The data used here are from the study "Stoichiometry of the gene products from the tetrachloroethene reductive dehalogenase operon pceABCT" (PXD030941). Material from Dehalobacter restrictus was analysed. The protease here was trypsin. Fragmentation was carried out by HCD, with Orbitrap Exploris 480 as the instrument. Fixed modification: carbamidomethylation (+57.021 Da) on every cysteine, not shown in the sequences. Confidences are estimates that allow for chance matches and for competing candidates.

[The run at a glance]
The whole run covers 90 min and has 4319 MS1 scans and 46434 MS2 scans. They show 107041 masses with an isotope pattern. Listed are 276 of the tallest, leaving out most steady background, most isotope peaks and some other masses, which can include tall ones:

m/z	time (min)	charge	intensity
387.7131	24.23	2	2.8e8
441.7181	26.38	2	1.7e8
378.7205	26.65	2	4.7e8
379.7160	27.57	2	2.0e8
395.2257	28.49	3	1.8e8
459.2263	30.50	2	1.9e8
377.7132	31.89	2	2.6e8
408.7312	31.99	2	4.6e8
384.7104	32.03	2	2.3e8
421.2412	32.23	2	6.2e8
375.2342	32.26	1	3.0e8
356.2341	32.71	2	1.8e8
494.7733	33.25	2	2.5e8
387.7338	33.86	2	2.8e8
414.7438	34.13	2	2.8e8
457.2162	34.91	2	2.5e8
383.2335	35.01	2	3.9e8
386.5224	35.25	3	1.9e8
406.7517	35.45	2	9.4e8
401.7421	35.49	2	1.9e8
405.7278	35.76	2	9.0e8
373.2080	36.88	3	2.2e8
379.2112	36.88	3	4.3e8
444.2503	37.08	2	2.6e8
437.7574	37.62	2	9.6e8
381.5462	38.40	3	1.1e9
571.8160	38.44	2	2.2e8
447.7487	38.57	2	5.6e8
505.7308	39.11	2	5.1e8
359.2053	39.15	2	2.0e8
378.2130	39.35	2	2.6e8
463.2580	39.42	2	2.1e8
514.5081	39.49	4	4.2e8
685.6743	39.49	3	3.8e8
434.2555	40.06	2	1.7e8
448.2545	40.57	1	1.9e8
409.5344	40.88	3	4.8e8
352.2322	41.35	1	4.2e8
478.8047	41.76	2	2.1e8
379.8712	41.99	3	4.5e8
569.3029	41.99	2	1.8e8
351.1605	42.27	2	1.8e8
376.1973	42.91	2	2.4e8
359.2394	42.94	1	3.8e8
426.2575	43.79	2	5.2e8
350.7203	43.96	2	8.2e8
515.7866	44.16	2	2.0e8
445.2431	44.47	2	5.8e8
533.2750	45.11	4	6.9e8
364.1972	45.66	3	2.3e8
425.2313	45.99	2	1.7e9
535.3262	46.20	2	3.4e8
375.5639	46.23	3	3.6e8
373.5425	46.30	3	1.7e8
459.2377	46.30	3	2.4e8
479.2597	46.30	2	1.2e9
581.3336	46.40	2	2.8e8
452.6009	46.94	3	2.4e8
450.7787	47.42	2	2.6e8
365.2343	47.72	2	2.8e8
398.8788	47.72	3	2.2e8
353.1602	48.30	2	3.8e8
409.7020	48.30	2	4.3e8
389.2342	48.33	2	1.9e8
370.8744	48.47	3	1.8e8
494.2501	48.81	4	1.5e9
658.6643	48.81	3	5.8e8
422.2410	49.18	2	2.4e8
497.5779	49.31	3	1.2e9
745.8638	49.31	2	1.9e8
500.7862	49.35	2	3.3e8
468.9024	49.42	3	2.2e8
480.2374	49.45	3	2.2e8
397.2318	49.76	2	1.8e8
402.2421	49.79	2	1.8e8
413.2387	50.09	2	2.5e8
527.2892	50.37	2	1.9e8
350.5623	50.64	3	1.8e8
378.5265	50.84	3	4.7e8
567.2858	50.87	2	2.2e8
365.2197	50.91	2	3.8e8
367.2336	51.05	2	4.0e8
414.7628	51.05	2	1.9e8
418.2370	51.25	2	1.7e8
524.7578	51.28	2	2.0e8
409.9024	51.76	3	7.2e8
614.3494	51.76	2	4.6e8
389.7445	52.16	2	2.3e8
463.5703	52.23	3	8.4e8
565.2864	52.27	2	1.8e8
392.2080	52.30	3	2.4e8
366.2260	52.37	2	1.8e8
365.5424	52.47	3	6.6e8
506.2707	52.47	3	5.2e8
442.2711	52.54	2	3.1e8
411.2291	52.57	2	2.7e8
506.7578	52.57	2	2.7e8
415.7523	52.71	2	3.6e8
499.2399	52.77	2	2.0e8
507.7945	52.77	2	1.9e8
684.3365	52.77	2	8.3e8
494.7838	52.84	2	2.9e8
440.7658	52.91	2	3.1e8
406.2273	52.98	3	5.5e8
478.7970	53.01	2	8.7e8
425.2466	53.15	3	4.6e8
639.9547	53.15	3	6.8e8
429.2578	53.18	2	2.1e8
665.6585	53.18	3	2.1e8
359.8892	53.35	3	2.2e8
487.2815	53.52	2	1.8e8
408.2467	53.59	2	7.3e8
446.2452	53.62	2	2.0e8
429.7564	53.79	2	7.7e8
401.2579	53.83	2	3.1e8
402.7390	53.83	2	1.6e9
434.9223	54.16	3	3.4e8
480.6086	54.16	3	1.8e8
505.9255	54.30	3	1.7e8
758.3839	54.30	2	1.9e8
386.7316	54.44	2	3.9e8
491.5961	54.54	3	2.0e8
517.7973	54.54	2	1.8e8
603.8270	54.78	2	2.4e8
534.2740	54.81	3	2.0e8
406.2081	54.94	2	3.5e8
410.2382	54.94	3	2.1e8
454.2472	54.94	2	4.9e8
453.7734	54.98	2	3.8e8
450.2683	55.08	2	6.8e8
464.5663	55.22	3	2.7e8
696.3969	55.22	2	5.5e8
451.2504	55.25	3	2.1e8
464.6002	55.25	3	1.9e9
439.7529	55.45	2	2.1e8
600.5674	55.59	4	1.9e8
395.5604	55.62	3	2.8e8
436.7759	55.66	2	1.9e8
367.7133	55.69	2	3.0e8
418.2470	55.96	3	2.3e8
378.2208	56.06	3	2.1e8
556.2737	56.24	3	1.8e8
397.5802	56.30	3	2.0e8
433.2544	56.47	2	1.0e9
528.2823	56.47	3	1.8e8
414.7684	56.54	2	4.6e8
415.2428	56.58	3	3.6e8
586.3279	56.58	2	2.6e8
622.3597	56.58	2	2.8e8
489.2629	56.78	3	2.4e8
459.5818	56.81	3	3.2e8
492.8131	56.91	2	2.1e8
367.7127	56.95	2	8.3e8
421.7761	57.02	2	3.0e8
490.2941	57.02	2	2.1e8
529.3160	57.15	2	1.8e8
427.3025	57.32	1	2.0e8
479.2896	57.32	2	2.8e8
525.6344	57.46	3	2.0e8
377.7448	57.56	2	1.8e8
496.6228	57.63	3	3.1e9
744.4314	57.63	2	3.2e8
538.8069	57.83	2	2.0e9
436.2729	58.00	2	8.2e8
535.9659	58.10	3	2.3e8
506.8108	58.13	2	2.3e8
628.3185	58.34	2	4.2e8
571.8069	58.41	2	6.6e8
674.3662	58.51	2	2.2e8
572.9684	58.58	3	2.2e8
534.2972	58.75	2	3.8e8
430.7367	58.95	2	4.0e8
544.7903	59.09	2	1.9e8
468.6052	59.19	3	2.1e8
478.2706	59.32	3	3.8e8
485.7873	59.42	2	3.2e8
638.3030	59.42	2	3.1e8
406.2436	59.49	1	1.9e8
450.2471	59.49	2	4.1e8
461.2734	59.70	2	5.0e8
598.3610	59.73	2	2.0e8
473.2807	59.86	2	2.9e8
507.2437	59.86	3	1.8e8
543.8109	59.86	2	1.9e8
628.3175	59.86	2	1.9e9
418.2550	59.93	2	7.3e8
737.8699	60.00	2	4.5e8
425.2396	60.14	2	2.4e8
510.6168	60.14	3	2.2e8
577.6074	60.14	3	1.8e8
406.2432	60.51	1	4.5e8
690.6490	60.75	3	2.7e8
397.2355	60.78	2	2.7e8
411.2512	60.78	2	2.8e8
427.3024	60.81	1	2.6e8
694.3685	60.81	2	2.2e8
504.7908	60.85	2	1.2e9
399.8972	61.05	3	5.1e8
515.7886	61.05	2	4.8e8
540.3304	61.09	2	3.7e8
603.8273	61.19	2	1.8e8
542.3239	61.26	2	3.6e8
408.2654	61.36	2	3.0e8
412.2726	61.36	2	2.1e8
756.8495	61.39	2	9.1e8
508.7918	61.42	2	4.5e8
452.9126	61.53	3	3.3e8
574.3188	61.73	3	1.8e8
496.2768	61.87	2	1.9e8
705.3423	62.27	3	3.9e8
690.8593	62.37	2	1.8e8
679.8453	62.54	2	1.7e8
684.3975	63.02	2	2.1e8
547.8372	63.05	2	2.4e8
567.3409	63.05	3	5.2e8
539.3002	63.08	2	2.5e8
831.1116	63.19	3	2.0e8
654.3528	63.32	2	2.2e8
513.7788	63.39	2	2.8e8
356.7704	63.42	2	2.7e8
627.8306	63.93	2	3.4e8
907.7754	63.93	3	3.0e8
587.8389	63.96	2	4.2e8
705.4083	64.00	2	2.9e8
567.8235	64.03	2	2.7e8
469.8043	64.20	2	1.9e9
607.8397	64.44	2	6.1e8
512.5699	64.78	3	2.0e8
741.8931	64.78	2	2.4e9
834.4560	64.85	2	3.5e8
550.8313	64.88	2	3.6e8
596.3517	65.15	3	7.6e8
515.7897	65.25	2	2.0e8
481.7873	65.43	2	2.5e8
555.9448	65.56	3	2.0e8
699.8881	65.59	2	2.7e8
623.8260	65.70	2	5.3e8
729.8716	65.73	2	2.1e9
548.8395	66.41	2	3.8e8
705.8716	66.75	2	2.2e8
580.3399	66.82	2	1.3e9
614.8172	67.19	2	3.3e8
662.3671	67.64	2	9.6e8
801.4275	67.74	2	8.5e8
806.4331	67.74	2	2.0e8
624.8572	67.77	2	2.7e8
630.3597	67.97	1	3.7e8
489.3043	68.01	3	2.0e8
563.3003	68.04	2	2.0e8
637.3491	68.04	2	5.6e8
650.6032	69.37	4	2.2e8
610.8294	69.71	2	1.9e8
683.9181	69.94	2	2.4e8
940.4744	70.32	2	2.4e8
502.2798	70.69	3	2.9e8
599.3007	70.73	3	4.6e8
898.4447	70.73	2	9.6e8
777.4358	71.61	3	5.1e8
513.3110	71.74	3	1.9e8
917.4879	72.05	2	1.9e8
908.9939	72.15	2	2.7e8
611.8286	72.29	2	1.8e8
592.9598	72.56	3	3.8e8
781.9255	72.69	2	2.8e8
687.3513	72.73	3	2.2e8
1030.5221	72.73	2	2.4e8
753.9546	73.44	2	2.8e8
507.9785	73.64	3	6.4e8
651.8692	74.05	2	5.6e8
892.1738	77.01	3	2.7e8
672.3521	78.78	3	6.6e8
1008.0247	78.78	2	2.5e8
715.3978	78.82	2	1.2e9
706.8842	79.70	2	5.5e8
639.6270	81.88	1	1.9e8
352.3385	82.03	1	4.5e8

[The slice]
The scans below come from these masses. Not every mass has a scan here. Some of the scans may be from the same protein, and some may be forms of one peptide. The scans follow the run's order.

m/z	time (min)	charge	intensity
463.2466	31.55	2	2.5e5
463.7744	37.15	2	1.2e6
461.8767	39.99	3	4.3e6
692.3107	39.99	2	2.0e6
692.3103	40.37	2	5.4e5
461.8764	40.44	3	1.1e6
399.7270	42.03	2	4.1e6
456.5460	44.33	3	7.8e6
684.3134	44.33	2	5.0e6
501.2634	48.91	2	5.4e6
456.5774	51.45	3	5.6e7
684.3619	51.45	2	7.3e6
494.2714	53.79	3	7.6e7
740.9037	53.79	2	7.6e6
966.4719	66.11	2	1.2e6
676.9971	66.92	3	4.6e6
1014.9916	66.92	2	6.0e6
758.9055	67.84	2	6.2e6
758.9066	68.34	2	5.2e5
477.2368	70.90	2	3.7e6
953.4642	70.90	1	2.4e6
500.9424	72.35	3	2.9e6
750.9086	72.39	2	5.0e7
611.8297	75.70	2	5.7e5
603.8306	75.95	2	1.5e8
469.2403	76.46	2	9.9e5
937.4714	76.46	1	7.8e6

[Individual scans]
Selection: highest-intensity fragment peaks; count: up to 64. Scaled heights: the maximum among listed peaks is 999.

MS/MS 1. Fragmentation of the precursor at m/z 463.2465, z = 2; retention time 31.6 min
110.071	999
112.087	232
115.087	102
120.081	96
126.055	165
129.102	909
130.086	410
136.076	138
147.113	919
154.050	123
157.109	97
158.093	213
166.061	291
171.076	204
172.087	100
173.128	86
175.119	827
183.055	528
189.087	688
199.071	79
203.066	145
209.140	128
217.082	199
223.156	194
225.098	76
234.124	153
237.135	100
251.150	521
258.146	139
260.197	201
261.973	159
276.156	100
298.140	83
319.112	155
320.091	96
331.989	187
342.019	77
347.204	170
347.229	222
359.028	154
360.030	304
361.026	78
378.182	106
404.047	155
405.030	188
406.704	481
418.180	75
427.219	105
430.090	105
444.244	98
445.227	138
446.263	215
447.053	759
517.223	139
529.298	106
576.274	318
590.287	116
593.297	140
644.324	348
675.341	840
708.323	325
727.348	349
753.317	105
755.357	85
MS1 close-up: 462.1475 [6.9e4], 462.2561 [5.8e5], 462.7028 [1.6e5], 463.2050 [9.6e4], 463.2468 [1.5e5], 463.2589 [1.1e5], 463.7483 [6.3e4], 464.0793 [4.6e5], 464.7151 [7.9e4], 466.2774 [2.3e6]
Hits:
1) LHVNDTAR (high, 85%)
Identified fragments: 110.071 Imm-H; 112.087 Imm-R-NH3; 157.109 y1-H2O; 158.093 y1-NH3; 175.119 y1; 223.156 a2; 251.150 b2; 347.204 y3; 406.704 y7^2; 576.274 y5; 675.341 y6

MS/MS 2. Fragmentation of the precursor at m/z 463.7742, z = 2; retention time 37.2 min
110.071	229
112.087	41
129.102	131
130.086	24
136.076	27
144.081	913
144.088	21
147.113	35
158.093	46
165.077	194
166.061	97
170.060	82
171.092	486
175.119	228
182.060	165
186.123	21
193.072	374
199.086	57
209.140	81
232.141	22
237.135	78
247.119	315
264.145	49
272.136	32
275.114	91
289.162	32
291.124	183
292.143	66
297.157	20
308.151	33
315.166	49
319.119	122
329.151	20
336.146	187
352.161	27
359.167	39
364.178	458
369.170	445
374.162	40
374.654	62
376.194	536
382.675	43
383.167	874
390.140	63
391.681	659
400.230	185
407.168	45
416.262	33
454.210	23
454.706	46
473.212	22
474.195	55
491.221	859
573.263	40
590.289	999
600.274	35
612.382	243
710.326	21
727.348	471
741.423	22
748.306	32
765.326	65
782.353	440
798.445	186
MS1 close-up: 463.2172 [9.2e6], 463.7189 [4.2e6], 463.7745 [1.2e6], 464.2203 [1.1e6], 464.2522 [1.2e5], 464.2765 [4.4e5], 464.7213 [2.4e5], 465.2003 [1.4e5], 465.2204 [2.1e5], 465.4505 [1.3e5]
Hits:
1) KGEPVAIGR (high, 90%)
Identified fragments: 112.087 Imm-R-NH3; 158.093 y1-NH3; 175.119 y1; 186.123 b2; 232.141 y2; 297.157 b3-H2O; 315.166 b3; 416.262 y4; 612.382 y6; 741.423 y7; 798.445 y8

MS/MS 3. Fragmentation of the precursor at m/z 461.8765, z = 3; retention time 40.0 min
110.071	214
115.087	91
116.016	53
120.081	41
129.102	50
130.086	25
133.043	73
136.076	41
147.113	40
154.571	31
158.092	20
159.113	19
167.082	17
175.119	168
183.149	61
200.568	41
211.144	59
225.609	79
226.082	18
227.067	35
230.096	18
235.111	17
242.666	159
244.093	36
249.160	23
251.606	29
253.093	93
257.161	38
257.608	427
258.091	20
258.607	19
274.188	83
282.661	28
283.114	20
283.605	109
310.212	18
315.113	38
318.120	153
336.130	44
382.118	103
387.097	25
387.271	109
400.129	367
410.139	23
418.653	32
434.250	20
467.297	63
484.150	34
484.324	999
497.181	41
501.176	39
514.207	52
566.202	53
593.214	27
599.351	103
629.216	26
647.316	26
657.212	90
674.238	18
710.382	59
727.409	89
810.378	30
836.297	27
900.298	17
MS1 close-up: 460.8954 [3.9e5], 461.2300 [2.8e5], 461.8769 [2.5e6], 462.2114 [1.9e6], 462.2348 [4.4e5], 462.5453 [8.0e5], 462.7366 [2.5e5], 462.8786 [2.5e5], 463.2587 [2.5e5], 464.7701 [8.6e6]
Hits:
1) HDM(ox)PCQDPIVR (very high, 99%)
Identified fragments: 110.071 Imm-H; 133.043 Imm-C(cam); 158.092 y1-NH3; 175.119 y1; 183.149 int. PI-CO; 200.568 b3^2; 211.144 int. PI; 230.096 int. PC-CO; 242.666 y4^2; 244.093 int. QD; 253.093 b2; 257.161 y2-NH3; 258.091 int. PC; 274.188 y2; 310.212 int. PIV; 336.130 b3-CH4SO; 382.118 b3-H2O; 387.271 y3; 400.129 b3; 467.297 y4-NH3; 484.324 y4; 497.181 b4; 501.176 int. PCQD; 593.214 b5-CH4SO; 599.351 y5; 629.216 a5; 657.212 b5; 710.382 y6-NH3; 727.409 y6; 836.297 b7-CH4SO; 900.298 b7

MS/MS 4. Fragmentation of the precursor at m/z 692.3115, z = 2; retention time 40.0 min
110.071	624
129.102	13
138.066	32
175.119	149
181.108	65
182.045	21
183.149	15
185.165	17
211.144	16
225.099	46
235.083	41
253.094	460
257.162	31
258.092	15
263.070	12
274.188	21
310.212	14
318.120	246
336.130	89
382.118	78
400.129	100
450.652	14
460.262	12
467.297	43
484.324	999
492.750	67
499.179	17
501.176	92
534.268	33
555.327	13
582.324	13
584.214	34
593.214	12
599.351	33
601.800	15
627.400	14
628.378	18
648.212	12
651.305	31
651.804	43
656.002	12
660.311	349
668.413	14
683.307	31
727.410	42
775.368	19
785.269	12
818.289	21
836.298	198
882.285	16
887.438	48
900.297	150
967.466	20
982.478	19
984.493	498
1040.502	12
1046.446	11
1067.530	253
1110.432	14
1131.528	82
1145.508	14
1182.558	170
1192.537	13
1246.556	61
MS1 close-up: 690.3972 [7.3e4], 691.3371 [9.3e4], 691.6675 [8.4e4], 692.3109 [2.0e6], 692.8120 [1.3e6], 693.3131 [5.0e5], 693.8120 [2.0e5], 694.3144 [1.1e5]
Same neutral mass as scan 3, in a different charge state and at about the same time. The peaks in common include scan 3's b2, b3, b7, y1, y2, y4, y5 and y6.
Hits:
1) HDM(ox)PCQDPIVR (very high, 99%)
Identified fragments: 110.071 Imm-H; 175.119 y1; 183.149 int. PI-CO; 211.144 int. PI; 225.099 a2; 235.083 b2-H2O; 253.094 b2; 257.162 y2-NH3; 258.092 int. PC; 263.070 int. DM(ox); 274.188 y2; 310.212 int. PIV; 336.130 b3-CH4SO; 382.118 b3-H2O; 400.129 b3; 450.652 b7^2; 467.297 y4-NH3; 484.324 y4; 492.750 y8^2; 499.179 b8^2; 501.176 int. PCQD; 582.324 y5-NH3; 593.214 b5-CH4SO; 599.351 y5; 660.311 parent-CH4SO^2; 683.307 parent-H2O^2; 727.410 y6; 785.269 b6; 836.298 b7-CH4SO; 882.285 b7-H2O; 887.438 y7; 900.297 b7; 967.466 y8-NH3; 984.493 y8; 1067.530 y9-CH4SO; 1110.432 b9; 1131.528 y9; 1145.508 b10-CH4SO; 1182.558 y10-CH4SO; 1246.556 y10

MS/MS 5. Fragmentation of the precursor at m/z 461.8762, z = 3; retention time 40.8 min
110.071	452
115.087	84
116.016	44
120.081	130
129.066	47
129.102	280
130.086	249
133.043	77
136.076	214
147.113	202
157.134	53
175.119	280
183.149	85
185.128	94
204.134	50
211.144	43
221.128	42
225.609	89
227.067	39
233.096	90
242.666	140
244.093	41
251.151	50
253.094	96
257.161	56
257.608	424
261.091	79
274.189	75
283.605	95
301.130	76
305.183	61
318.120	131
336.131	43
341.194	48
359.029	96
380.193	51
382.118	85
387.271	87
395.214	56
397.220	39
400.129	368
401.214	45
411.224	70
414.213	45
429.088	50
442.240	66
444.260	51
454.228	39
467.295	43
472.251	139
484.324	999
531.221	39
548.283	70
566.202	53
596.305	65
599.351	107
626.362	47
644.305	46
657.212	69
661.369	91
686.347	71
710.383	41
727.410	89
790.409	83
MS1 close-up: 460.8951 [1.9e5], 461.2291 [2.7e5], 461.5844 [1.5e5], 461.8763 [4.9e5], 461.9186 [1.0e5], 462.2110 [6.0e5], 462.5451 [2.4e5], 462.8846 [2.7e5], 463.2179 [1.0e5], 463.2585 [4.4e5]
The same precursor as scan 3. Shared peaks include scan 3's b5, y1, y2, y3, y4, y4^2, y5 and y6.
Hits:
1) HDM(ox)PCQDPIVR (very high, 99%)
Identified fragments: 110.071 Imm-H; 133.043 Imm-C(cam); 175.119 y1; 183.149 int. PI-CO; 211.144 int. PI; 242.666 y4^2; 244.093 int. QD; 253.094 b2; 257.161 y2-NH3; 274.189 y2; 336.131 b3-CH4SO; 382.118 b3-H2O; 387.271 y3; 400.129 b3; 454.228 int. QDPI; 467.295 y4-NH3; 484.324 y4; 599.351 y5; 657.212 b5; 710.383 y6-NH3; 727.410 y6

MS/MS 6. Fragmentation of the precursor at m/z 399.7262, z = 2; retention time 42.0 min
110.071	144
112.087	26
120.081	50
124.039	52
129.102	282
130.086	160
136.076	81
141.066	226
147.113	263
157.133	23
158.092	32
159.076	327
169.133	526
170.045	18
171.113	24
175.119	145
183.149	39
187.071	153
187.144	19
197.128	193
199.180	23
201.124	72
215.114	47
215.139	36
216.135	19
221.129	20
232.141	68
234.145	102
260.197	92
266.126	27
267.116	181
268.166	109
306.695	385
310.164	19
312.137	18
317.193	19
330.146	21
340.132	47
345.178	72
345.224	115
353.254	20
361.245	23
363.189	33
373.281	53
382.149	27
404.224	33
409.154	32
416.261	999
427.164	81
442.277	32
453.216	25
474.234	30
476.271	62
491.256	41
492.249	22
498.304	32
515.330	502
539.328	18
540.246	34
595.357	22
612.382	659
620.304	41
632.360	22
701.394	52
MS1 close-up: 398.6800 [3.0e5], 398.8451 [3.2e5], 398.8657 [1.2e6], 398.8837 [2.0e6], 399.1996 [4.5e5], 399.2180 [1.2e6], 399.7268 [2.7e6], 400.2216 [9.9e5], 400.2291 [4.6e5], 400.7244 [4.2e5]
Relative to scan 2, this peptide measures about 128.10 Da lighter. Shared peaks include scan 2's y1, y2, y4 and y6. Moved by the same mass: that scan's b3 to 187.071 (b2 here).
Hits:
1) GEPVAIGR (very high, 99%)
Identified fragments: 112.087 Imm-R-NH3; 158.092 y1-NH3; 159.076 a2; 169.133 int. PV-CO; 171.113 int. VA; 175.119 y1; 187.071 b2; 197.128 int. PV; 215.114 y2-NH3; 232.141 y2; 268.166 int. PVA; 306.695 y6^2; 345.224 y3; 416.261 y4; 498.304 y5-NH3; 515.330 y5; 595.357 y6-NH3; 612.382 y6
Likely also present: KFESAGVIESK/3 at m/z 398.88, with 147.113 y1; 234.145 y2; 363.189 y3; 476.271 y4; 620.304 b6; 632.360 y6

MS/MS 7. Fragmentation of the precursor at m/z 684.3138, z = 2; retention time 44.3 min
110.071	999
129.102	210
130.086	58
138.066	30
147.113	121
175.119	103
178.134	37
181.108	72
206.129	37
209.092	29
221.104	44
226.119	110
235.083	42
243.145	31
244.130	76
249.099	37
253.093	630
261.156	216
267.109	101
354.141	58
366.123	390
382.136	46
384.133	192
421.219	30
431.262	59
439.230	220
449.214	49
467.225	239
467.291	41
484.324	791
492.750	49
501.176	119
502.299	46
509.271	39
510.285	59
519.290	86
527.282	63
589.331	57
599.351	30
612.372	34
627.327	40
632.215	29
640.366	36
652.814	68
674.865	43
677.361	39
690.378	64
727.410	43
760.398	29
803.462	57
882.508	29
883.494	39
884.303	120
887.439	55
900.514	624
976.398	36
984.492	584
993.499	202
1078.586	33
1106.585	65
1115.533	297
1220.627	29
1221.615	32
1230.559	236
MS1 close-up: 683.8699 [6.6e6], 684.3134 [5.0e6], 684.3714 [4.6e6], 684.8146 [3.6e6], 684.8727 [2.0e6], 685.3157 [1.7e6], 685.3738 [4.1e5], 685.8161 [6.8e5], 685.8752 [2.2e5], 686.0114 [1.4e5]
Against scan 5, the neutral mass is about 15.99 Da lighter. Shared peaks include that scan's b2, y1, y4, y5 and y6. Moved by the same mass: that scan's b3 to 384.133.
Hits:
1) HDMPCQDPIVR (very high, 99%)
Identified fragments: 110.071 Imm-H; 175.119 y1; 235.083 b2-H2O; 253.093 b2; 366.123 b3-H2O; 384.133 b3; 484.324 y4; 492.750 y8^2; 501.176 int. PCQD; 599.351 y5; 727.410 y6; 884.303 b7; 887.439 y7; 984.492 y8; 1115.533 y9; 1230.559 y10
Likely also present: LSEHPLTSAGINK/2 at m/z 683.87, with 147.113 y1; 261.156 y2; 431.262 y4; 467.225 b4; 502.299 y5; 589.331 y6; 677.361 b6; 690.378 y7; 803.462 y8; 900.514 y9; 993.499 b10; 1106.585 b11; 1220.627 b12

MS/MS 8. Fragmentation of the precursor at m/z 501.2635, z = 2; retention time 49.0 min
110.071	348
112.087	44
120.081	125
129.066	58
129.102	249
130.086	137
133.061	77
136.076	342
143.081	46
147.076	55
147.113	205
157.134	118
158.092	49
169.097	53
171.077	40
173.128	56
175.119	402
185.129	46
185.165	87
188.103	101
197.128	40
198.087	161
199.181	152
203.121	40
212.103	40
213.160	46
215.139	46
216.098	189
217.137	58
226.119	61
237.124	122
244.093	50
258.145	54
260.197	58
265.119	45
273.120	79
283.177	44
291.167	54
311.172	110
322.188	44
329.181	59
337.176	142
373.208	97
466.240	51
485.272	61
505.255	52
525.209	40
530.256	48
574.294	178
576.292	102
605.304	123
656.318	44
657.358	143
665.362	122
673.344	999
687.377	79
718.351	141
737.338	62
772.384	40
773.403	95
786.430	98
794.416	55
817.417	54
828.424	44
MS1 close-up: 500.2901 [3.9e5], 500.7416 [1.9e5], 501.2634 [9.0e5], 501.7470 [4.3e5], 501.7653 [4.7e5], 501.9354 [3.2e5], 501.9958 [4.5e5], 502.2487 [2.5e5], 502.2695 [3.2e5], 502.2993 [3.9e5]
Hits:
1) NTLPAICGR (very high, 99%)
Identified fragments: 112.087 Imm-R-NH3; 158.092 y1-NH3; 175.119 y1; 188.103 a2; 198.087 b2-H2O; 216.098 b2; 311.172 b3-H2O; 329.181 b3; 337.176 y6^2; 505.255 y4; 576.292 y5; 656.318 y6-NH3; 673.344 y6; 786.430 y7

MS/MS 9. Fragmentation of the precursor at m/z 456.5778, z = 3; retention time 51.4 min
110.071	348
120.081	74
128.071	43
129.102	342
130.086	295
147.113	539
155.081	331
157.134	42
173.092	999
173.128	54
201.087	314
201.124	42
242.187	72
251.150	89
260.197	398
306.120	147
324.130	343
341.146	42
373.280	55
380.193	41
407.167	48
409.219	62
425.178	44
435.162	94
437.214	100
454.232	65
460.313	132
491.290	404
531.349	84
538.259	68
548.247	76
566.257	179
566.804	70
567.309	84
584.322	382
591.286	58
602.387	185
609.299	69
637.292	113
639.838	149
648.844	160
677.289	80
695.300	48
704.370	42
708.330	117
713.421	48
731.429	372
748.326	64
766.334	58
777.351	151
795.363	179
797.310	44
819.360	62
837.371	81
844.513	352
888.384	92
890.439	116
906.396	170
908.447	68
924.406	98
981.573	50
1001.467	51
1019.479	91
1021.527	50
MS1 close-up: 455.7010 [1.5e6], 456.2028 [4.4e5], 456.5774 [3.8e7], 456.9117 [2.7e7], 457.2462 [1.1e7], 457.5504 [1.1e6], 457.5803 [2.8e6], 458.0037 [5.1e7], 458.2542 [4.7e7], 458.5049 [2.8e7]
Hits:
1) AEGEHLEAASILK (very high, 99%)
Identified fragments: 110.071 Imm-H; 129.102 y1-H2O; 130.086 y1-NH3; 147.113 y1; 173.092 a2; 173.128 int. SI-CO; 201.087 b2; 201.124 int. SI; 242.187 y2-H2O; 251.150 int. HL; 260.197 y2; 306.120 int. GEH-H2O; 324.130 int. GEH; 373.280 y3; 380.193 int. EHL; 437.214 int. GEHL; 460.313 y4; 491.290 y9^2; 531.349 y5; 584.322 y11^2; 602.387 y6; 609.299 a6; 637.292 b6; 639.838 y12-H2O^2; 648.844 y12^2; 713.421 y7-H2O; 731.429 y7; 748.326 b7-H2O; 766.334 b7; 819.360 b8-H2O; 837.371 b8; 844.513 y8; 981.573 y9

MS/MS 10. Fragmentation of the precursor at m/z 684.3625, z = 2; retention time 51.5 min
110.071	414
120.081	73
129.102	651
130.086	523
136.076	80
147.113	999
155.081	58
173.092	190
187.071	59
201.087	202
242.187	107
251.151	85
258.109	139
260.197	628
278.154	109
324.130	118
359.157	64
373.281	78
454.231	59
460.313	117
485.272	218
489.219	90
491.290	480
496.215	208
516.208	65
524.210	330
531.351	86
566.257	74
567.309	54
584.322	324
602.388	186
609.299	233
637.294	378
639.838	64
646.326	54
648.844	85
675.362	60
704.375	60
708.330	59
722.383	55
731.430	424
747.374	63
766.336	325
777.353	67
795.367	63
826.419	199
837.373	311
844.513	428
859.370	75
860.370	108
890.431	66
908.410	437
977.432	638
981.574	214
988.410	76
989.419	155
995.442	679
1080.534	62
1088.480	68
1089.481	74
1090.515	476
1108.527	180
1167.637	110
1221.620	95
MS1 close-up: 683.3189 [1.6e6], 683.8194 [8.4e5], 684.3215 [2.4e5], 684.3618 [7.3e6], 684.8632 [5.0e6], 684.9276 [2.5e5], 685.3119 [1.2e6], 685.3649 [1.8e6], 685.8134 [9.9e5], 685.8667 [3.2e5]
The same neutral mass as scan 9, in a different charge state and at about the same time. Recurring here: scan 9's y5, y6, y7, y8, y9, y9^2, y11^2 and y12^2.
Hits:
1) AEGEHLEAASILK (very high, 99%)
Identified fragments: 110.071 Imm-H; 129.102 y1-H2O; 130.086 y1-NH3; 147.113 y1; 173.092 a2; 187.071 int. EG; 201.087 b2; 242.187 y2-H2O; 251.151 int. HL; 258.109 b3; 260.197 y2; 324.130 int. GEH; 359.157 int. EAAS; 373.281 y3; 460.313 y4; 489.219 b10-H2O^2; 491.290 y9^2; 496.215 a5; 524.210 b5; 531.351 y5; 584.322 y11^2; 602.388 y6; 609.299 a6; 637.294 b6; 639.838 y12-H2O^2; 648.844 y12^2; 675.362 parent-H2O^2; 731.430 y7; 766.336 b7; 837.373 b8; 844.513 y8; 908.410 b9; 977.432 b10-H2O; 981.574 y9; 995.442 b10; 1080.534 a11; 1090.515 b11-H2O; 1108.527 b11; 1167.637 y11; 1221.620 b12

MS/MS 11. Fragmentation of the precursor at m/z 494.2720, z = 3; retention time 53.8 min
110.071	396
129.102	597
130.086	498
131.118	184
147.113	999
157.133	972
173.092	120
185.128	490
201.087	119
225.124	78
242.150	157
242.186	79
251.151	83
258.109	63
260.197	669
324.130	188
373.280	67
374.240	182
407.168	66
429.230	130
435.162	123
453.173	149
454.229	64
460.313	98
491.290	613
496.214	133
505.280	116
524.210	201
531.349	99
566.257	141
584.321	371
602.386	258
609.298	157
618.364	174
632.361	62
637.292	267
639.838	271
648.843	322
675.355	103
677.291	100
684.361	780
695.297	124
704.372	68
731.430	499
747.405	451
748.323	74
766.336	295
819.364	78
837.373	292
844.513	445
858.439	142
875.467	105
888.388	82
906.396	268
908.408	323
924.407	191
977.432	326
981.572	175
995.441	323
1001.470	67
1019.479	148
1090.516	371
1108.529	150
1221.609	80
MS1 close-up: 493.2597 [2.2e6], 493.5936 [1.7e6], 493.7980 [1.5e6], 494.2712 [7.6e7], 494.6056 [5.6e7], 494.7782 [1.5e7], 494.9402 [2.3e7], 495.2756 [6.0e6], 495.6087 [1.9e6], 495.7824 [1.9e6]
Against scan 9, the neutral mass is about 113.08 Da heavier. Shared peaks include scan 9's y5, y6, y7, y8, y9, y9^2, y11^2 and y12^2.
Hits:
1) IAEGEHLEAASILK (very high, 99%)
Identified fragments: 110.071 Imm-H; 129.102 y1-H2O; 130.086 y1-NH3; 147.113 y1; 157.133 a2; 173.092 int. AE-CO; 185.128 b2; 201.087 int. AE; 242.186 y2-H2O; 251.151 int. HL; 258.109 int. AEG; 260.197 y2; 324.130 int. GEH; 373.280 y3; 453.173 int. EGEH; 460.313 y4; 491.290 y9^2; 531.349 y5; 584.321 y11^2; 602.386 y6; 609.298 a6; 637.292 b6; 639.838 y12-H2O^2; 648.843 y12^2; 675.355 y13-H2O^2; 684.361 y13^2; 731.430 y7; 844.513 y8; 981.572 y9; 1090.516 b11-H2O; 1108.529 b11; 1221.609 b12

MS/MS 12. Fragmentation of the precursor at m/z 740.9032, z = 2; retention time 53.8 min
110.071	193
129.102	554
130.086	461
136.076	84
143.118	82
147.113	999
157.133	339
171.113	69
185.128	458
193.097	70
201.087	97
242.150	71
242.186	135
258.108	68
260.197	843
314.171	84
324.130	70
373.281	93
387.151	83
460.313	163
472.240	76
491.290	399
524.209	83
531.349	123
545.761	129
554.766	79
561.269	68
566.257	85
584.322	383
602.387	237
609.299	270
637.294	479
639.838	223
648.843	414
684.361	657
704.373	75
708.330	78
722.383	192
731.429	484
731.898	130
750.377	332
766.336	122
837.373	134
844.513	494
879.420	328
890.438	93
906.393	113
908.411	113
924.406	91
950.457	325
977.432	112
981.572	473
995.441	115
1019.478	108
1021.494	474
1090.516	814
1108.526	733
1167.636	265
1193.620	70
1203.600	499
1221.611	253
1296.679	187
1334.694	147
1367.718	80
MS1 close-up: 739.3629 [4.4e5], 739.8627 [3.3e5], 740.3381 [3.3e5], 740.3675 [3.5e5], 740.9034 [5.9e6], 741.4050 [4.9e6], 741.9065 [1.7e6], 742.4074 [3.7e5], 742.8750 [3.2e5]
Same neutral mass as scan 11, in a different charge state and at about the same time. Shared peaks include that scan's y6, y7, y8, y9, y9^2, y11^2, y12^2 and y13^2.
Hits:
1) IAEGEHLEAASILK (very high, 99%)
Identified fragments: 110.071 Imm-H; 129.102 y1-H2O; 130.086 y1-NH3; 147.113 y1; 157.133 a2; 185.128 b2; 201.087 int. AE; 242.186 y2-H2O; 258.108 int. AEG; 260.197 y2; 314.171 b3; 324.130 int. GEH; 373.281 y3; 387.151 int. AEGE; 460.313 y4; 491.290 y9^2; 531.349 y5; 545.761 b11-H2O^2; 554.766 b11^2; 584.322 y11^2; 602.387 y6; 609.299 a6; 637.294 b6; 639.838 y12-H2O^2; 648.843 y12^2; 684.361 y13^2; 722.383 a7; 731.429 y7; 731.898 parent-H2O^2; 750.377 b7; 844.513 y8; 879.420 b8; 950.457 b9; 981.572 y9; 1021.494 b10; 1090.516 b11-H2O; 1108.526 b11; 1167.636 y11; 1193.620 a12; 1203.600 b12-H2O; 1221.611 b12; 1296.679 y12; 1334.694 b13; 1367.718 y13

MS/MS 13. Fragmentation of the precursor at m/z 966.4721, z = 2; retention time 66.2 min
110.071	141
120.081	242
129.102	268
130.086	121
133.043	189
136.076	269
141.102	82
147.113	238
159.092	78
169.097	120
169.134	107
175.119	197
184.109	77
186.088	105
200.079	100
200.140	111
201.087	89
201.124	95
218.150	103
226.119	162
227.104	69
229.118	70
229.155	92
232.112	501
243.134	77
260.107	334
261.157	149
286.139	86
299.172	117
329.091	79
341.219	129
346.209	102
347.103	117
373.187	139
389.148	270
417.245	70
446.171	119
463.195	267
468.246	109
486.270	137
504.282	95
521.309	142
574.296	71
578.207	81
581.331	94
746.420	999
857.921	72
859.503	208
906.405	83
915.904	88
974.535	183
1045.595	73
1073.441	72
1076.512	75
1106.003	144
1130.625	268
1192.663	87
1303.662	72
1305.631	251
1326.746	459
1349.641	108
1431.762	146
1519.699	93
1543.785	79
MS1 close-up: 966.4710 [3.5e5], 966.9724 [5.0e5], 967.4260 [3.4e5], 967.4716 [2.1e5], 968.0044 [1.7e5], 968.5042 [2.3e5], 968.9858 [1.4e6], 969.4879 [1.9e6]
Hits:
1) CVEGCPVGVDIPQFINK (very high, 99%)
Identified fragments: 120.081 Imm-F; 129.102 y1-H2O; 130.086 y1-NH3; 133.043 a1; 147.113 y1; 201.124 int. VE-CO; 226.119 int. PQ; 229.118 int. VE; 232.112 a2; 260.107 b2; 261.157 y2; 286.139 int. VEG; 329.091 int. EGC-H2O; 347.103 int. EGC; 373.187 int. PQF; 389.148 b3; 446.171 b4; 468.246 int. PVGVD; 486.270 int. IPQF; 504.282 y4-NH3; 521.309 y4; 581.331 int. PVGVDI; 746.420 y6; 859.503 y7; 974.535 y8; 1073.441 b10; 1130.625 y10; 1326.746 y12; 1543.785 y14

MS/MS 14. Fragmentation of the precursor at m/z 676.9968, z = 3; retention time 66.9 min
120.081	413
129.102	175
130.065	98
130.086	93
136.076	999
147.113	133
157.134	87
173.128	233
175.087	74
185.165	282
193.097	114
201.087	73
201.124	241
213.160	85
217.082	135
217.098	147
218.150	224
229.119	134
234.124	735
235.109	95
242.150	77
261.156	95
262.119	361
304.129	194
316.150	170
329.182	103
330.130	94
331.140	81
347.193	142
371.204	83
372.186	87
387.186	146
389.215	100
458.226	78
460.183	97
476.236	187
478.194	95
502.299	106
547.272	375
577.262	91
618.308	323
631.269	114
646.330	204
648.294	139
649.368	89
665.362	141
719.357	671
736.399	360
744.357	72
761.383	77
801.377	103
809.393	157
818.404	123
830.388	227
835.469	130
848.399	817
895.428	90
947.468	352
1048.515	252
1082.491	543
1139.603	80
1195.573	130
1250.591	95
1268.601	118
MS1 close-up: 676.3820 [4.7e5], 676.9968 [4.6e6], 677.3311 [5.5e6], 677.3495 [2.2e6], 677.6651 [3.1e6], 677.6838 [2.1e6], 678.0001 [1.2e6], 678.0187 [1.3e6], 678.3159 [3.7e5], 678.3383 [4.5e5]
Hits:
1) NFSEVALGYTVETAAEEAK (very high, 99%)
Identified fragments: 120.081 Imm-F; 129.102 y1-H2O; 130.086 y1-NH3; 136.076 Imm-Y; 147.113 y1; 201.087 int. AE; 201.124 y2-NH3; 217.082 int. SE; 217.098 int. FS-H2O; 218.150 y2; 229.119 int. EV; 234.124 a2; 235.109 int. FS; 242.150 int. ALG; 262.119 b2; 316.150 int. SEV; 329.182 y3-H2O; 330.130 int. AEE; 331.140 b3-H2O; 347.193 y3; 387.186 int. SEVA; 458.226 y4-H2O; 460.183 b4-H2O; 476.236 y4; 478.194 b4; 547.272 y5; 577.262 b5; 618.308 y6; 631.269 b6-NH3; 648.294 b6; 719.357 y7; 744.357 b7-NH3; 761.383 b7; 801.377 b8-NH3; 818.404 b8; 830.388 y8-H2O; 848.399 y8; 947.468 y9; 1048.515 y10; 1250.591 y12-H2O; 1268.601 y12

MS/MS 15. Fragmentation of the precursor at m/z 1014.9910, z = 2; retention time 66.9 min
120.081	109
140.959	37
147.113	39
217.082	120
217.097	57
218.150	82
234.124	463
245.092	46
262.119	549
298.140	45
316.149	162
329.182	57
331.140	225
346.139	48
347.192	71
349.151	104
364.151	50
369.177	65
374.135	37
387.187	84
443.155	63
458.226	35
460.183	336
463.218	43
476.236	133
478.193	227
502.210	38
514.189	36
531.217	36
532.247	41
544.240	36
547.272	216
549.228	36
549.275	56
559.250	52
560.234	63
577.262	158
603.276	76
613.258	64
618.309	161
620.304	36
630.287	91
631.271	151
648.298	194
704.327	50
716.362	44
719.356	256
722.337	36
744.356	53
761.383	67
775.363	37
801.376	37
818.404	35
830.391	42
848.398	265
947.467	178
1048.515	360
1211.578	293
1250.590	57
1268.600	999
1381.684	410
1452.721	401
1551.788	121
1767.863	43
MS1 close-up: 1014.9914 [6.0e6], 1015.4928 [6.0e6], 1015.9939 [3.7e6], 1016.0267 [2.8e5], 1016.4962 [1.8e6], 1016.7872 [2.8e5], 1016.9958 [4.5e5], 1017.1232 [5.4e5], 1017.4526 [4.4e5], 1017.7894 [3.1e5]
Same neutral mass as scan 14, in a different charge state and at about the same time. Recurring here: that scan's y4, y5, y6, y7, y8, y9, y10 and y12.
Hits:
1) NFSEVALGYTVETAAEEAK (very high, 99%)
Identified fragments: 120.081 Imm-F; 147.113 y1; 217.082 int. SE; 218.150 y2; 234.124 a2; 245.092 b2-NH3; 262.119 b2; 298.140 int. SEV-H2O; 316.149 int. SEV; 329.182 y3-H2O; 331.140 b3-H2O; 346.139 int. FSE-H2O; 347.192 y3; 349.151 b3; 364.151 int. FSE; 387.187 int. SEVA; 458.226 y4-H2O; 460.183 b4-H2O; 463.218 int. FSEV; 476.236 y4; 478.193 b4; 547.272 y5; 559.250 b5-H2O; 560.234 b5-NH3; 577.262 b5; 618.309 y6; 620.304 a6; 630.287 b6-H2O; 631.271 b6-NH3; 648.298 b6; 719.356 y7; 744.356 b7-NH3; 761.383 b7; 801.376 b8-NH3; 818.404 b8; 830.391 y8-H2O; 848.398 y8; 947.467 y9; 1048.515 y10; 1211.578 y11; 1250.590 y12-H2O; 1268.600 y12; 1381.684 y13; 1452.721 y14; 1551.788 y15; 1767.863 y17

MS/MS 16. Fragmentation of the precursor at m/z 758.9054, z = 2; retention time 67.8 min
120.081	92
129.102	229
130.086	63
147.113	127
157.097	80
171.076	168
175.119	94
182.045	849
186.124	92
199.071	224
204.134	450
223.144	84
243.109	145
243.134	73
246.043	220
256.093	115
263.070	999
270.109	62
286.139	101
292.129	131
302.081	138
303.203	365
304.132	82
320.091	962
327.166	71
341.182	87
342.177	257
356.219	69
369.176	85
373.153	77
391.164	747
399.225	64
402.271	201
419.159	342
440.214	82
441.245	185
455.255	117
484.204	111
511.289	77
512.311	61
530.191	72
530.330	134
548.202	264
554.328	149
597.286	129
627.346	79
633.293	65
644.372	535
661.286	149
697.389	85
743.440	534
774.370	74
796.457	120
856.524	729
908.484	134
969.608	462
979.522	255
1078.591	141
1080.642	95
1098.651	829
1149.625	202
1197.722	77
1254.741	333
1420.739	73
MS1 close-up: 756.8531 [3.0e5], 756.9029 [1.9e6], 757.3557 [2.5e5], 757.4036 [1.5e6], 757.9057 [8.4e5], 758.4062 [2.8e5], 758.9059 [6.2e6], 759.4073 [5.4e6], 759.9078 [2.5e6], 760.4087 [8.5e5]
Hits:
1) DM(ox)GVEILVNQVVGK (very high, 99%)
Identified fragments: 129.102 y1-H2O; 130.086 y1-NH3; 147.113 y1; 157.097 int. GV; 186.124 y2-H2O; 199.071 b2-CH4SO; 204.134 y2; 243.109 int. NQ; 243.134 int. EI; 256.093 b3-CH4SO; 263.070 b2; 286.139 int. GVE; 302.081 b3-H2O; 303.203 y3; 304.132 int. M(ox)GV; 320.091 b3; 342.177 int. VNQ; 356.219 int. EIL; 391.164 a4; 399.225 int. GVEI; 402.271 y4; 419.159 b4; 441.245 int. VNQV; 484.204 b5-CH4SO; 530.191 b5-H2O; 530.330 y5; 548.202 b5; 597.286 b6-CH4SO; 627.346 y6-NH3; 633.293 a6; 644.372 y6; 661.286 b6; 743.440 y7; 774.370 b7; 856.524 y8; 969.608 y9; 1080.642 y10-H2O; 1098.651 y10; 1197.722 y11; 1254.741 y12

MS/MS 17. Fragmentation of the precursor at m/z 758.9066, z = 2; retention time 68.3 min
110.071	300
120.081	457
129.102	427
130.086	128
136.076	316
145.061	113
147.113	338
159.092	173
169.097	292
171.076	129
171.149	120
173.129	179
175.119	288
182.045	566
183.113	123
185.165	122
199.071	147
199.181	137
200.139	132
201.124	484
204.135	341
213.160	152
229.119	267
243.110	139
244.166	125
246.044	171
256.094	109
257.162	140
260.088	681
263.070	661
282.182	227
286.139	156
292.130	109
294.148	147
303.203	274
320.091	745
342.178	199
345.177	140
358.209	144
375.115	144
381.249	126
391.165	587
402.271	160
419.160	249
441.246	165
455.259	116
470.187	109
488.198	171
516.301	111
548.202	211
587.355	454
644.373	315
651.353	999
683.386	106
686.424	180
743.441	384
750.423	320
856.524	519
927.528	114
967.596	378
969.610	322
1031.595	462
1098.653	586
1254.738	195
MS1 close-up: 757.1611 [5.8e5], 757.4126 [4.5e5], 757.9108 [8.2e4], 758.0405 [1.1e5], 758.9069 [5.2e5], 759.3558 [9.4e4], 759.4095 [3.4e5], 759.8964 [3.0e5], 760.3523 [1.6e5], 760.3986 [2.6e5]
The same precursor as scan 16 and at about the same time. Recurring here: that scan's y3, y4, y6, y7, y8, y9, y10 and y12.
Hits:
1) DM(ox)GVEILVNQVVGK (very high, 99%)
Identified fragments: 129.102 y1-H2O; 130.086 y1-NH3; 147.113 y1; 199.071 b2-CH4SO; 204.135 y2; 256.094 b3-CH4SO; 263.070 b2; 286.139 int. GVE; 303.203 y3; 320.091 b3; 342.178 int. VNQ; 391.165 a4; 402.271 y4; 419.160 b4; 441.246 int. VNQV; 455.259 int. LVNQ; 548.202 b5; 644.373 y6; 743.441 y7; 856.524 y8; 969.610 y9; 1098.653 y10; 1254.738 y12
Likely also present: SGDLDPAIVPFIM(ox)K/2 at m/z 759.90, with 145.061 b2; 260.088 b3; 294.148 y2; 488.198 b5; 651.353 y5; 750.423 y6; 1031.595 y9

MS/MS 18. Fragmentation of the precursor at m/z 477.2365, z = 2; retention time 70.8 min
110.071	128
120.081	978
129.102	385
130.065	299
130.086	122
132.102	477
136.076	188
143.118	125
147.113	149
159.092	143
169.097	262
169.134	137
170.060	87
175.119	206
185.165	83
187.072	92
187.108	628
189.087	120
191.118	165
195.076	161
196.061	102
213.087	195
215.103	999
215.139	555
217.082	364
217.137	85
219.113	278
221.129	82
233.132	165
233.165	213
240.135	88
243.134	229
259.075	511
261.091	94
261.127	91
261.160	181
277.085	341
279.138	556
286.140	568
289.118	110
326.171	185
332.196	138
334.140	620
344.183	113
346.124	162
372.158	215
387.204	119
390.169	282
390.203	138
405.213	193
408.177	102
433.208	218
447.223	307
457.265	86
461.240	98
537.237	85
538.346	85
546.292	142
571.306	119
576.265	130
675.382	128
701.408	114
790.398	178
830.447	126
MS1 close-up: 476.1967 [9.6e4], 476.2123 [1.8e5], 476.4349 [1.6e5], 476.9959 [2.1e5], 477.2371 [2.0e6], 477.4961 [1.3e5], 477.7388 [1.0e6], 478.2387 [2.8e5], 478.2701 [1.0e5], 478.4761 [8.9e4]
Hits:
1) VDAFLEM(ox)L (high, 90%)
Identified fragments: 120.081 Imm-F; 132.102 y1; 187.108 a2; 215.103 b2; 215.139 y2-CH4SO; 261.127 y2-H2O; 279.138 y2; 286.140 b3; 332.196 int. AFL; 334.140 int. DAF; 344.183 y3-CH4SO; 390.169 y3-H2O; 390.203 int. FLE; 405.213 a4; 408.177 y3; 433.208 b4; 447.223 int. DAFL; 457.265 y4-CH4SO; 461.240 int. AFLE; 537.237 int. FLEM(ox); 546.292 b5; 790.398 y7-CH4SO

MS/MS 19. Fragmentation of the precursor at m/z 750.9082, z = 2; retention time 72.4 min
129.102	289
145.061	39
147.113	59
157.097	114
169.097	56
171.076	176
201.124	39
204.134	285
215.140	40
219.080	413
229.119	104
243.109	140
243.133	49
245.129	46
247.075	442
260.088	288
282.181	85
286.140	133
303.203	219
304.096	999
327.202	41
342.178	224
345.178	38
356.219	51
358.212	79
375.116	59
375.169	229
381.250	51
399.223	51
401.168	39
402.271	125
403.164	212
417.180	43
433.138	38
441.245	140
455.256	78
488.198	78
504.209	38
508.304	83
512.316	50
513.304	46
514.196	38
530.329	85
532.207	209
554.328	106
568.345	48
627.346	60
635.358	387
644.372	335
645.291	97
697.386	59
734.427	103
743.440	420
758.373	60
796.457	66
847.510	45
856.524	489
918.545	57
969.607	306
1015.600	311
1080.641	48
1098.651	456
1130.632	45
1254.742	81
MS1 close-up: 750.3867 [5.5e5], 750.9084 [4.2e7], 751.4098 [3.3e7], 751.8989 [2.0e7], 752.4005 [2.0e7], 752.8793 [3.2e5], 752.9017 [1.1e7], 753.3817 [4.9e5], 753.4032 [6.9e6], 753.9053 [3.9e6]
Compared with scan 16, the neutral mass is about 15.99 Da lighter. The peaks in common include scan 16's y4, y5, y6, y7, y8, y9, y10 and y12. Shifted by that mass: that scan's b2 to 247.075, b3 to 304.096, b4 to 403.164, b5 to 532.207, b6 to 645.291.
Hits:
1) DMGVEILVNQVVGK (very high, 99%)
Identified fragments: 129.102 y1-H2O; 147.113 y1; 157.097 int. GV; 201.124 int. VE-CO; 204.134 y2; 215.140 int. EI-CO; 219.080 a2; 229.119 int. VE; 243.109 int. NQ; 243.133 int. EI; 247.075 b2; 286.140 int. GVE; 303.203 y3; 304.096 b3; 327.202 int. LVN; 342.178 int. VNQ; 356.219 int. EIL; 375.169 a4; 399.223 int. GVEI; 402.271 y4; 403.164 b4; 417.180 int. MGVE; 441.245 int. VNQV; 504.209 a5; 513.304 y5-NH3; 514.196 b5-H2O; 530.329 y5; 532.207 b5; 627.346 y6-NH3; 644.372 y6; 645.291 b6; 743.440 y7; 758.373 b7; 856.524 y8; 969.607 y9; 1080.641 y10-H2O; 1098.651 y10; 1254.742 y12

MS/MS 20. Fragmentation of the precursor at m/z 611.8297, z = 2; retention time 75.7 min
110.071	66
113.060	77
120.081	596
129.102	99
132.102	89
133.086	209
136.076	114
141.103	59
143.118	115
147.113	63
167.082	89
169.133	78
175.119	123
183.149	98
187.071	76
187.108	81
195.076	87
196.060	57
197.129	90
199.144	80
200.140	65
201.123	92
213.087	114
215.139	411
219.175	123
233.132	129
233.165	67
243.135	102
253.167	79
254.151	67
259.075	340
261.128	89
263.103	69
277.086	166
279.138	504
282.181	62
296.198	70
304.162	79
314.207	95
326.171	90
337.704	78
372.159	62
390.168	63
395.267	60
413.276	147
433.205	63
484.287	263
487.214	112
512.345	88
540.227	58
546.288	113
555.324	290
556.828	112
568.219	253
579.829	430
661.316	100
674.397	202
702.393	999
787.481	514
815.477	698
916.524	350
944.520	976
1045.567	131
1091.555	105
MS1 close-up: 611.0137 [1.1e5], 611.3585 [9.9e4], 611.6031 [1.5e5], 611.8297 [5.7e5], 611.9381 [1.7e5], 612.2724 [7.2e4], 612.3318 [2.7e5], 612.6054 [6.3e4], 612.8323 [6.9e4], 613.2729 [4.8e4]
Against scan 18, the neutral mass is about 269.19 Da heavier. The peaks in common include scan 18's y1 and y2. Shifted by that mass: that scan's b2 to 484.287 (b4 here), b3 to 555.324 (b5 here), b4 to 702.393 (b6 here), b5 to 815.477 (b7 here).
Hits:
1) LRVDAFLEM(ox)L (very high, 99%)
Identified fragments: 120.081 Imm-F; 132.102 y1; 187.071 int. DA; 215.139 y2-CH4SO; 243.135 int. LE; 253.167 b2-NH3; 259.075 int. EM(ox)-H2O; 261.128 y2-H2O; 277.086 int. EM(ox); 279.138 y2; 390.168 y3-H2O; 433.205 int. VDAF; 484.287 b4; 555.324 b5; 579.829 parent-CH4SO^2; 674.397 a6; 702.393 b6; 787.481 a7; 815.477 b7; 916.524 a8; 944.520 b8; 1045.567 y9-CH4SO; 1091.555 b9

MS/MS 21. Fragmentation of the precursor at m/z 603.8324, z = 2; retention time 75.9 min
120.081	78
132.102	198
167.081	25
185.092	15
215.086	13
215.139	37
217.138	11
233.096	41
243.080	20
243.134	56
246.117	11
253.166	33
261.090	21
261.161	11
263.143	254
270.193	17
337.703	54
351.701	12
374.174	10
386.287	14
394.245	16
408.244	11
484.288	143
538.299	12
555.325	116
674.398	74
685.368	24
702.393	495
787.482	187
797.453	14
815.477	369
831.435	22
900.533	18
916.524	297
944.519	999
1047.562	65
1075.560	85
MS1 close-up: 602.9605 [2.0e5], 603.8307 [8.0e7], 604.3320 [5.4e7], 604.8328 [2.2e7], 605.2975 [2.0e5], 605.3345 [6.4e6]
Relative to scan 20, the neutral mass is about 15.99 Da lighter. Recurring here: scan 20's b4, b5, b6, b7, b8 and y1. Moved by the same mass: scan 20's b9 to 1075.560, y2 to 263.143.
Hits:
1) LRVDAFLEML (very high, 99%)
Identified fragments: 120.081 Imm-F; 132.102 y1; 215.139 int. LE-CO; 233.096 int. EM-CO; 243.080 int. EM-H2O; 243.134 int. LE; 253.166 b2-NH3; 261.090 int. EM; 261.161 int. FL; 263.143 y2; 270.193 b2; 351.701 b6^2; 374.174 y3-H2O; 408.244 b7^2; 484.288 b4; 538.299 b5-NH3; 555.325 b5; 674.398 a6; 685.368 b6-NH3; 702.393 b6; 787.482 a7; 815.477 b7; 916.524 a8; 944.519 b8; 1047.562 a9; 1075.560 b9

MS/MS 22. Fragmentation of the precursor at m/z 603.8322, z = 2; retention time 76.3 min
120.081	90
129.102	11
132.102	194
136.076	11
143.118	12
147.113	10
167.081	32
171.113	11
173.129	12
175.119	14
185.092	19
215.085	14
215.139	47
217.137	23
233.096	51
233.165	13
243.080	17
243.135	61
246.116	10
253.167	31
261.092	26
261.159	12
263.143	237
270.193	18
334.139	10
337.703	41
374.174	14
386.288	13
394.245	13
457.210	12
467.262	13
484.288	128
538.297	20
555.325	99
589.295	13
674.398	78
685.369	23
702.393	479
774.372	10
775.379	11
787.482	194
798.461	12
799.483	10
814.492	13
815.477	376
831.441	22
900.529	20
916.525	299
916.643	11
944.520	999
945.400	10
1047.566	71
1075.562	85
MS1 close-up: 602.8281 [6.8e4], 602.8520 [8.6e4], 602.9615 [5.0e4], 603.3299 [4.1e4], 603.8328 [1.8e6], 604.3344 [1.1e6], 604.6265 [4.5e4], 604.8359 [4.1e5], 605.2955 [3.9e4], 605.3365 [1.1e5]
The same precursor as scan 21 and at about the same time. Shared peaks include that scan's b4, b5, b6, b7, b8, b9, y1 and y2.
Hits:
1) LRVDAFLEML (very high, 99%)
Identified fragments: 120.081 Imm-F; 132.102 y1; 215.139 int. LE-CO; 233.096 int. EM-CO; 233.165 int. FL-CO; 243.080 int. EM-H2O; 243.135 int. LE; 253.167 b2-NH3; 261.092 int. EM; 261.159 int. FL; 263.143 y2; 270.193 b2; 334.139 int. DAF; 374.174 y3-H2O; 467.262 b4-NH3; 484.288 b4; 538.297 b5-NH3; 555.325 b5; 674.398 a6; 685.369 b6-NH3; 702.393 b6; 787.482 a7; 815.477 b7; 916.525 a8; 944.520 b8; 1047.566 a9; 1075.562 b9

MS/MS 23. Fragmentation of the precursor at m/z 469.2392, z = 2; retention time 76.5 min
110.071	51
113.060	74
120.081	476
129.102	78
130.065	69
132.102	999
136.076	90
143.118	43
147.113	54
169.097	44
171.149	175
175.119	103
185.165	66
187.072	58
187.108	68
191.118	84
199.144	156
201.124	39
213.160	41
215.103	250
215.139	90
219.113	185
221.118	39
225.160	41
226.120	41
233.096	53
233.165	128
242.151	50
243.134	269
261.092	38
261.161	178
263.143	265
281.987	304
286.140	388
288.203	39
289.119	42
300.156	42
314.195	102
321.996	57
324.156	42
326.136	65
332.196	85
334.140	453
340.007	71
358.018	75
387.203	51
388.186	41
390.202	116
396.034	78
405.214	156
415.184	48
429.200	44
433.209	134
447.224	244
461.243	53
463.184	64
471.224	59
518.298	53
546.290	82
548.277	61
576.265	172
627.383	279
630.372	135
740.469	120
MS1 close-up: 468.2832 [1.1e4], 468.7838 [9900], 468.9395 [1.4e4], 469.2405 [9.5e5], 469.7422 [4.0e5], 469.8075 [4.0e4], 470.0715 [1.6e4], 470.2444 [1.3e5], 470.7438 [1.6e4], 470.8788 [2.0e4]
Relative to scan 18, this peptide measures about 15.99 Da lighter. Shared peaks include that scan's b2, b3, b4, b5 and y1. Moved by the same mass: that scan's y2 to 263.143.
Hits:
1) VDAFLEML (high, 90%)
Identified fragments: 120.081 Imm-F; 132.102 y1; 187.108 a2; 215.103 b2; 263.143 y2; 286.140 b3; 332.196 int. AFL; 334.140 int. DAF; 390.202 int. FLE; 405.214 a4; 433.209 b4; 447.224 int. DAFL; 461.243 int. AFLE; 518.298 a5; 546.290 b5

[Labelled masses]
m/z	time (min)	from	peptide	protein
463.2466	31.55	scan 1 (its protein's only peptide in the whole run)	LHVNDTAR	miaA (rests on one peptide)
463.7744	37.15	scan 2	KGEPVAIGR	gltA
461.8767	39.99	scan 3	HDM(ox)PCQDPIVR	gltA
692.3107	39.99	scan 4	HDM(ox)PCQDPIVR	gltA
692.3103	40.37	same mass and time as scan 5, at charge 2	HDM(ox)PCQDPIVR	gltA
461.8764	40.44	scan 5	HDM(ox)PCQDPIVR	gltA
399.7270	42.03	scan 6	GEPVAIGR	gltA
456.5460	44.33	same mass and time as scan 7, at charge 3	HDMPCQDPIVR	gltA
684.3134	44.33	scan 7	HDMPCQDPIVR	gltA
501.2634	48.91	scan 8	NTLPAICGR	gltA
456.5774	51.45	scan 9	AEGEHLEAASILK	gltA
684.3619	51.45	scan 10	AEGEHLEAASILK	gltA
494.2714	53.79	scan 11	IAEGEHLEAASILK	gltA
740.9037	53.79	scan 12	IAEGEHLEAASILK	gltA
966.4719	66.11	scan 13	CVEGCPVGVDIPQFINK	gltA
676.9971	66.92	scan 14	NFSEVALGYTVETAAEEAK	gltA
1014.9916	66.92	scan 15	NFSEVALGYTVETAAEEAK	gltA
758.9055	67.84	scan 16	DM(ox)GVEILVNQVVGK	gltA
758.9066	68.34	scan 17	DM(ox)GVEILVNQVVGK	gltA
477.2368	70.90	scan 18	VDAFLEM(ox)L	2-hydroxyacyl-CoA dehydratase (A0A857DJ96)
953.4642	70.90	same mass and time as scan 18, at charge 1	VDAFLEM(ox)L	2-hydroxyacyl-CoA dehydratase (A0A857DJ96)
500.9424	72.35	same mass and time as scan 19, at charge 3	DMGVEILVNQVVGK	gltA
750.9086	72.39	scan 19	DMGVEILVNQVVGK	gltA
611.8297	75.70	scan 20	LRVDAFLEM(ox)L	2-hydroxyacyl-CoA dehydratase (A0A857DJ96)
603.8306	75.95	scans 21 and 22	LRVDAFLEML	2-hydroxyacyl-CoA dehydratase (A0A857DJ96)
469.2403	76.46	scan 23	VDAFLEML	2-hydroxyacyl-CoA dehydratase (A0A857DJ96)
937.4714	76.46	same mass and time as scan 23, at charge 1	VDAFLEML	2-hydroxyacyl-CoA dehydratase (A0A857DJ96)

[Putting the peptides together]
- Scans 2, 3, 4, 5, 6, 7, 8, 9, 10, 11, 12, 13, 14, 15, 16, 17 and 19: 9 peptides of NADPH-dependent glutamate synthase (gltA, A0A857DIQ5). These scans cover residues 8-18, 21-39, 49-79, 82-90, 107-115 and 201-214 of its 462 residues.
- Scans 18, 20, 21, 22 and 23: 2 peptides of 2-hydroxyacyl-CoA dehydratase (GQ588_12615, A0A857DJ96). These scans cover residues 371-380 of its 380 residues.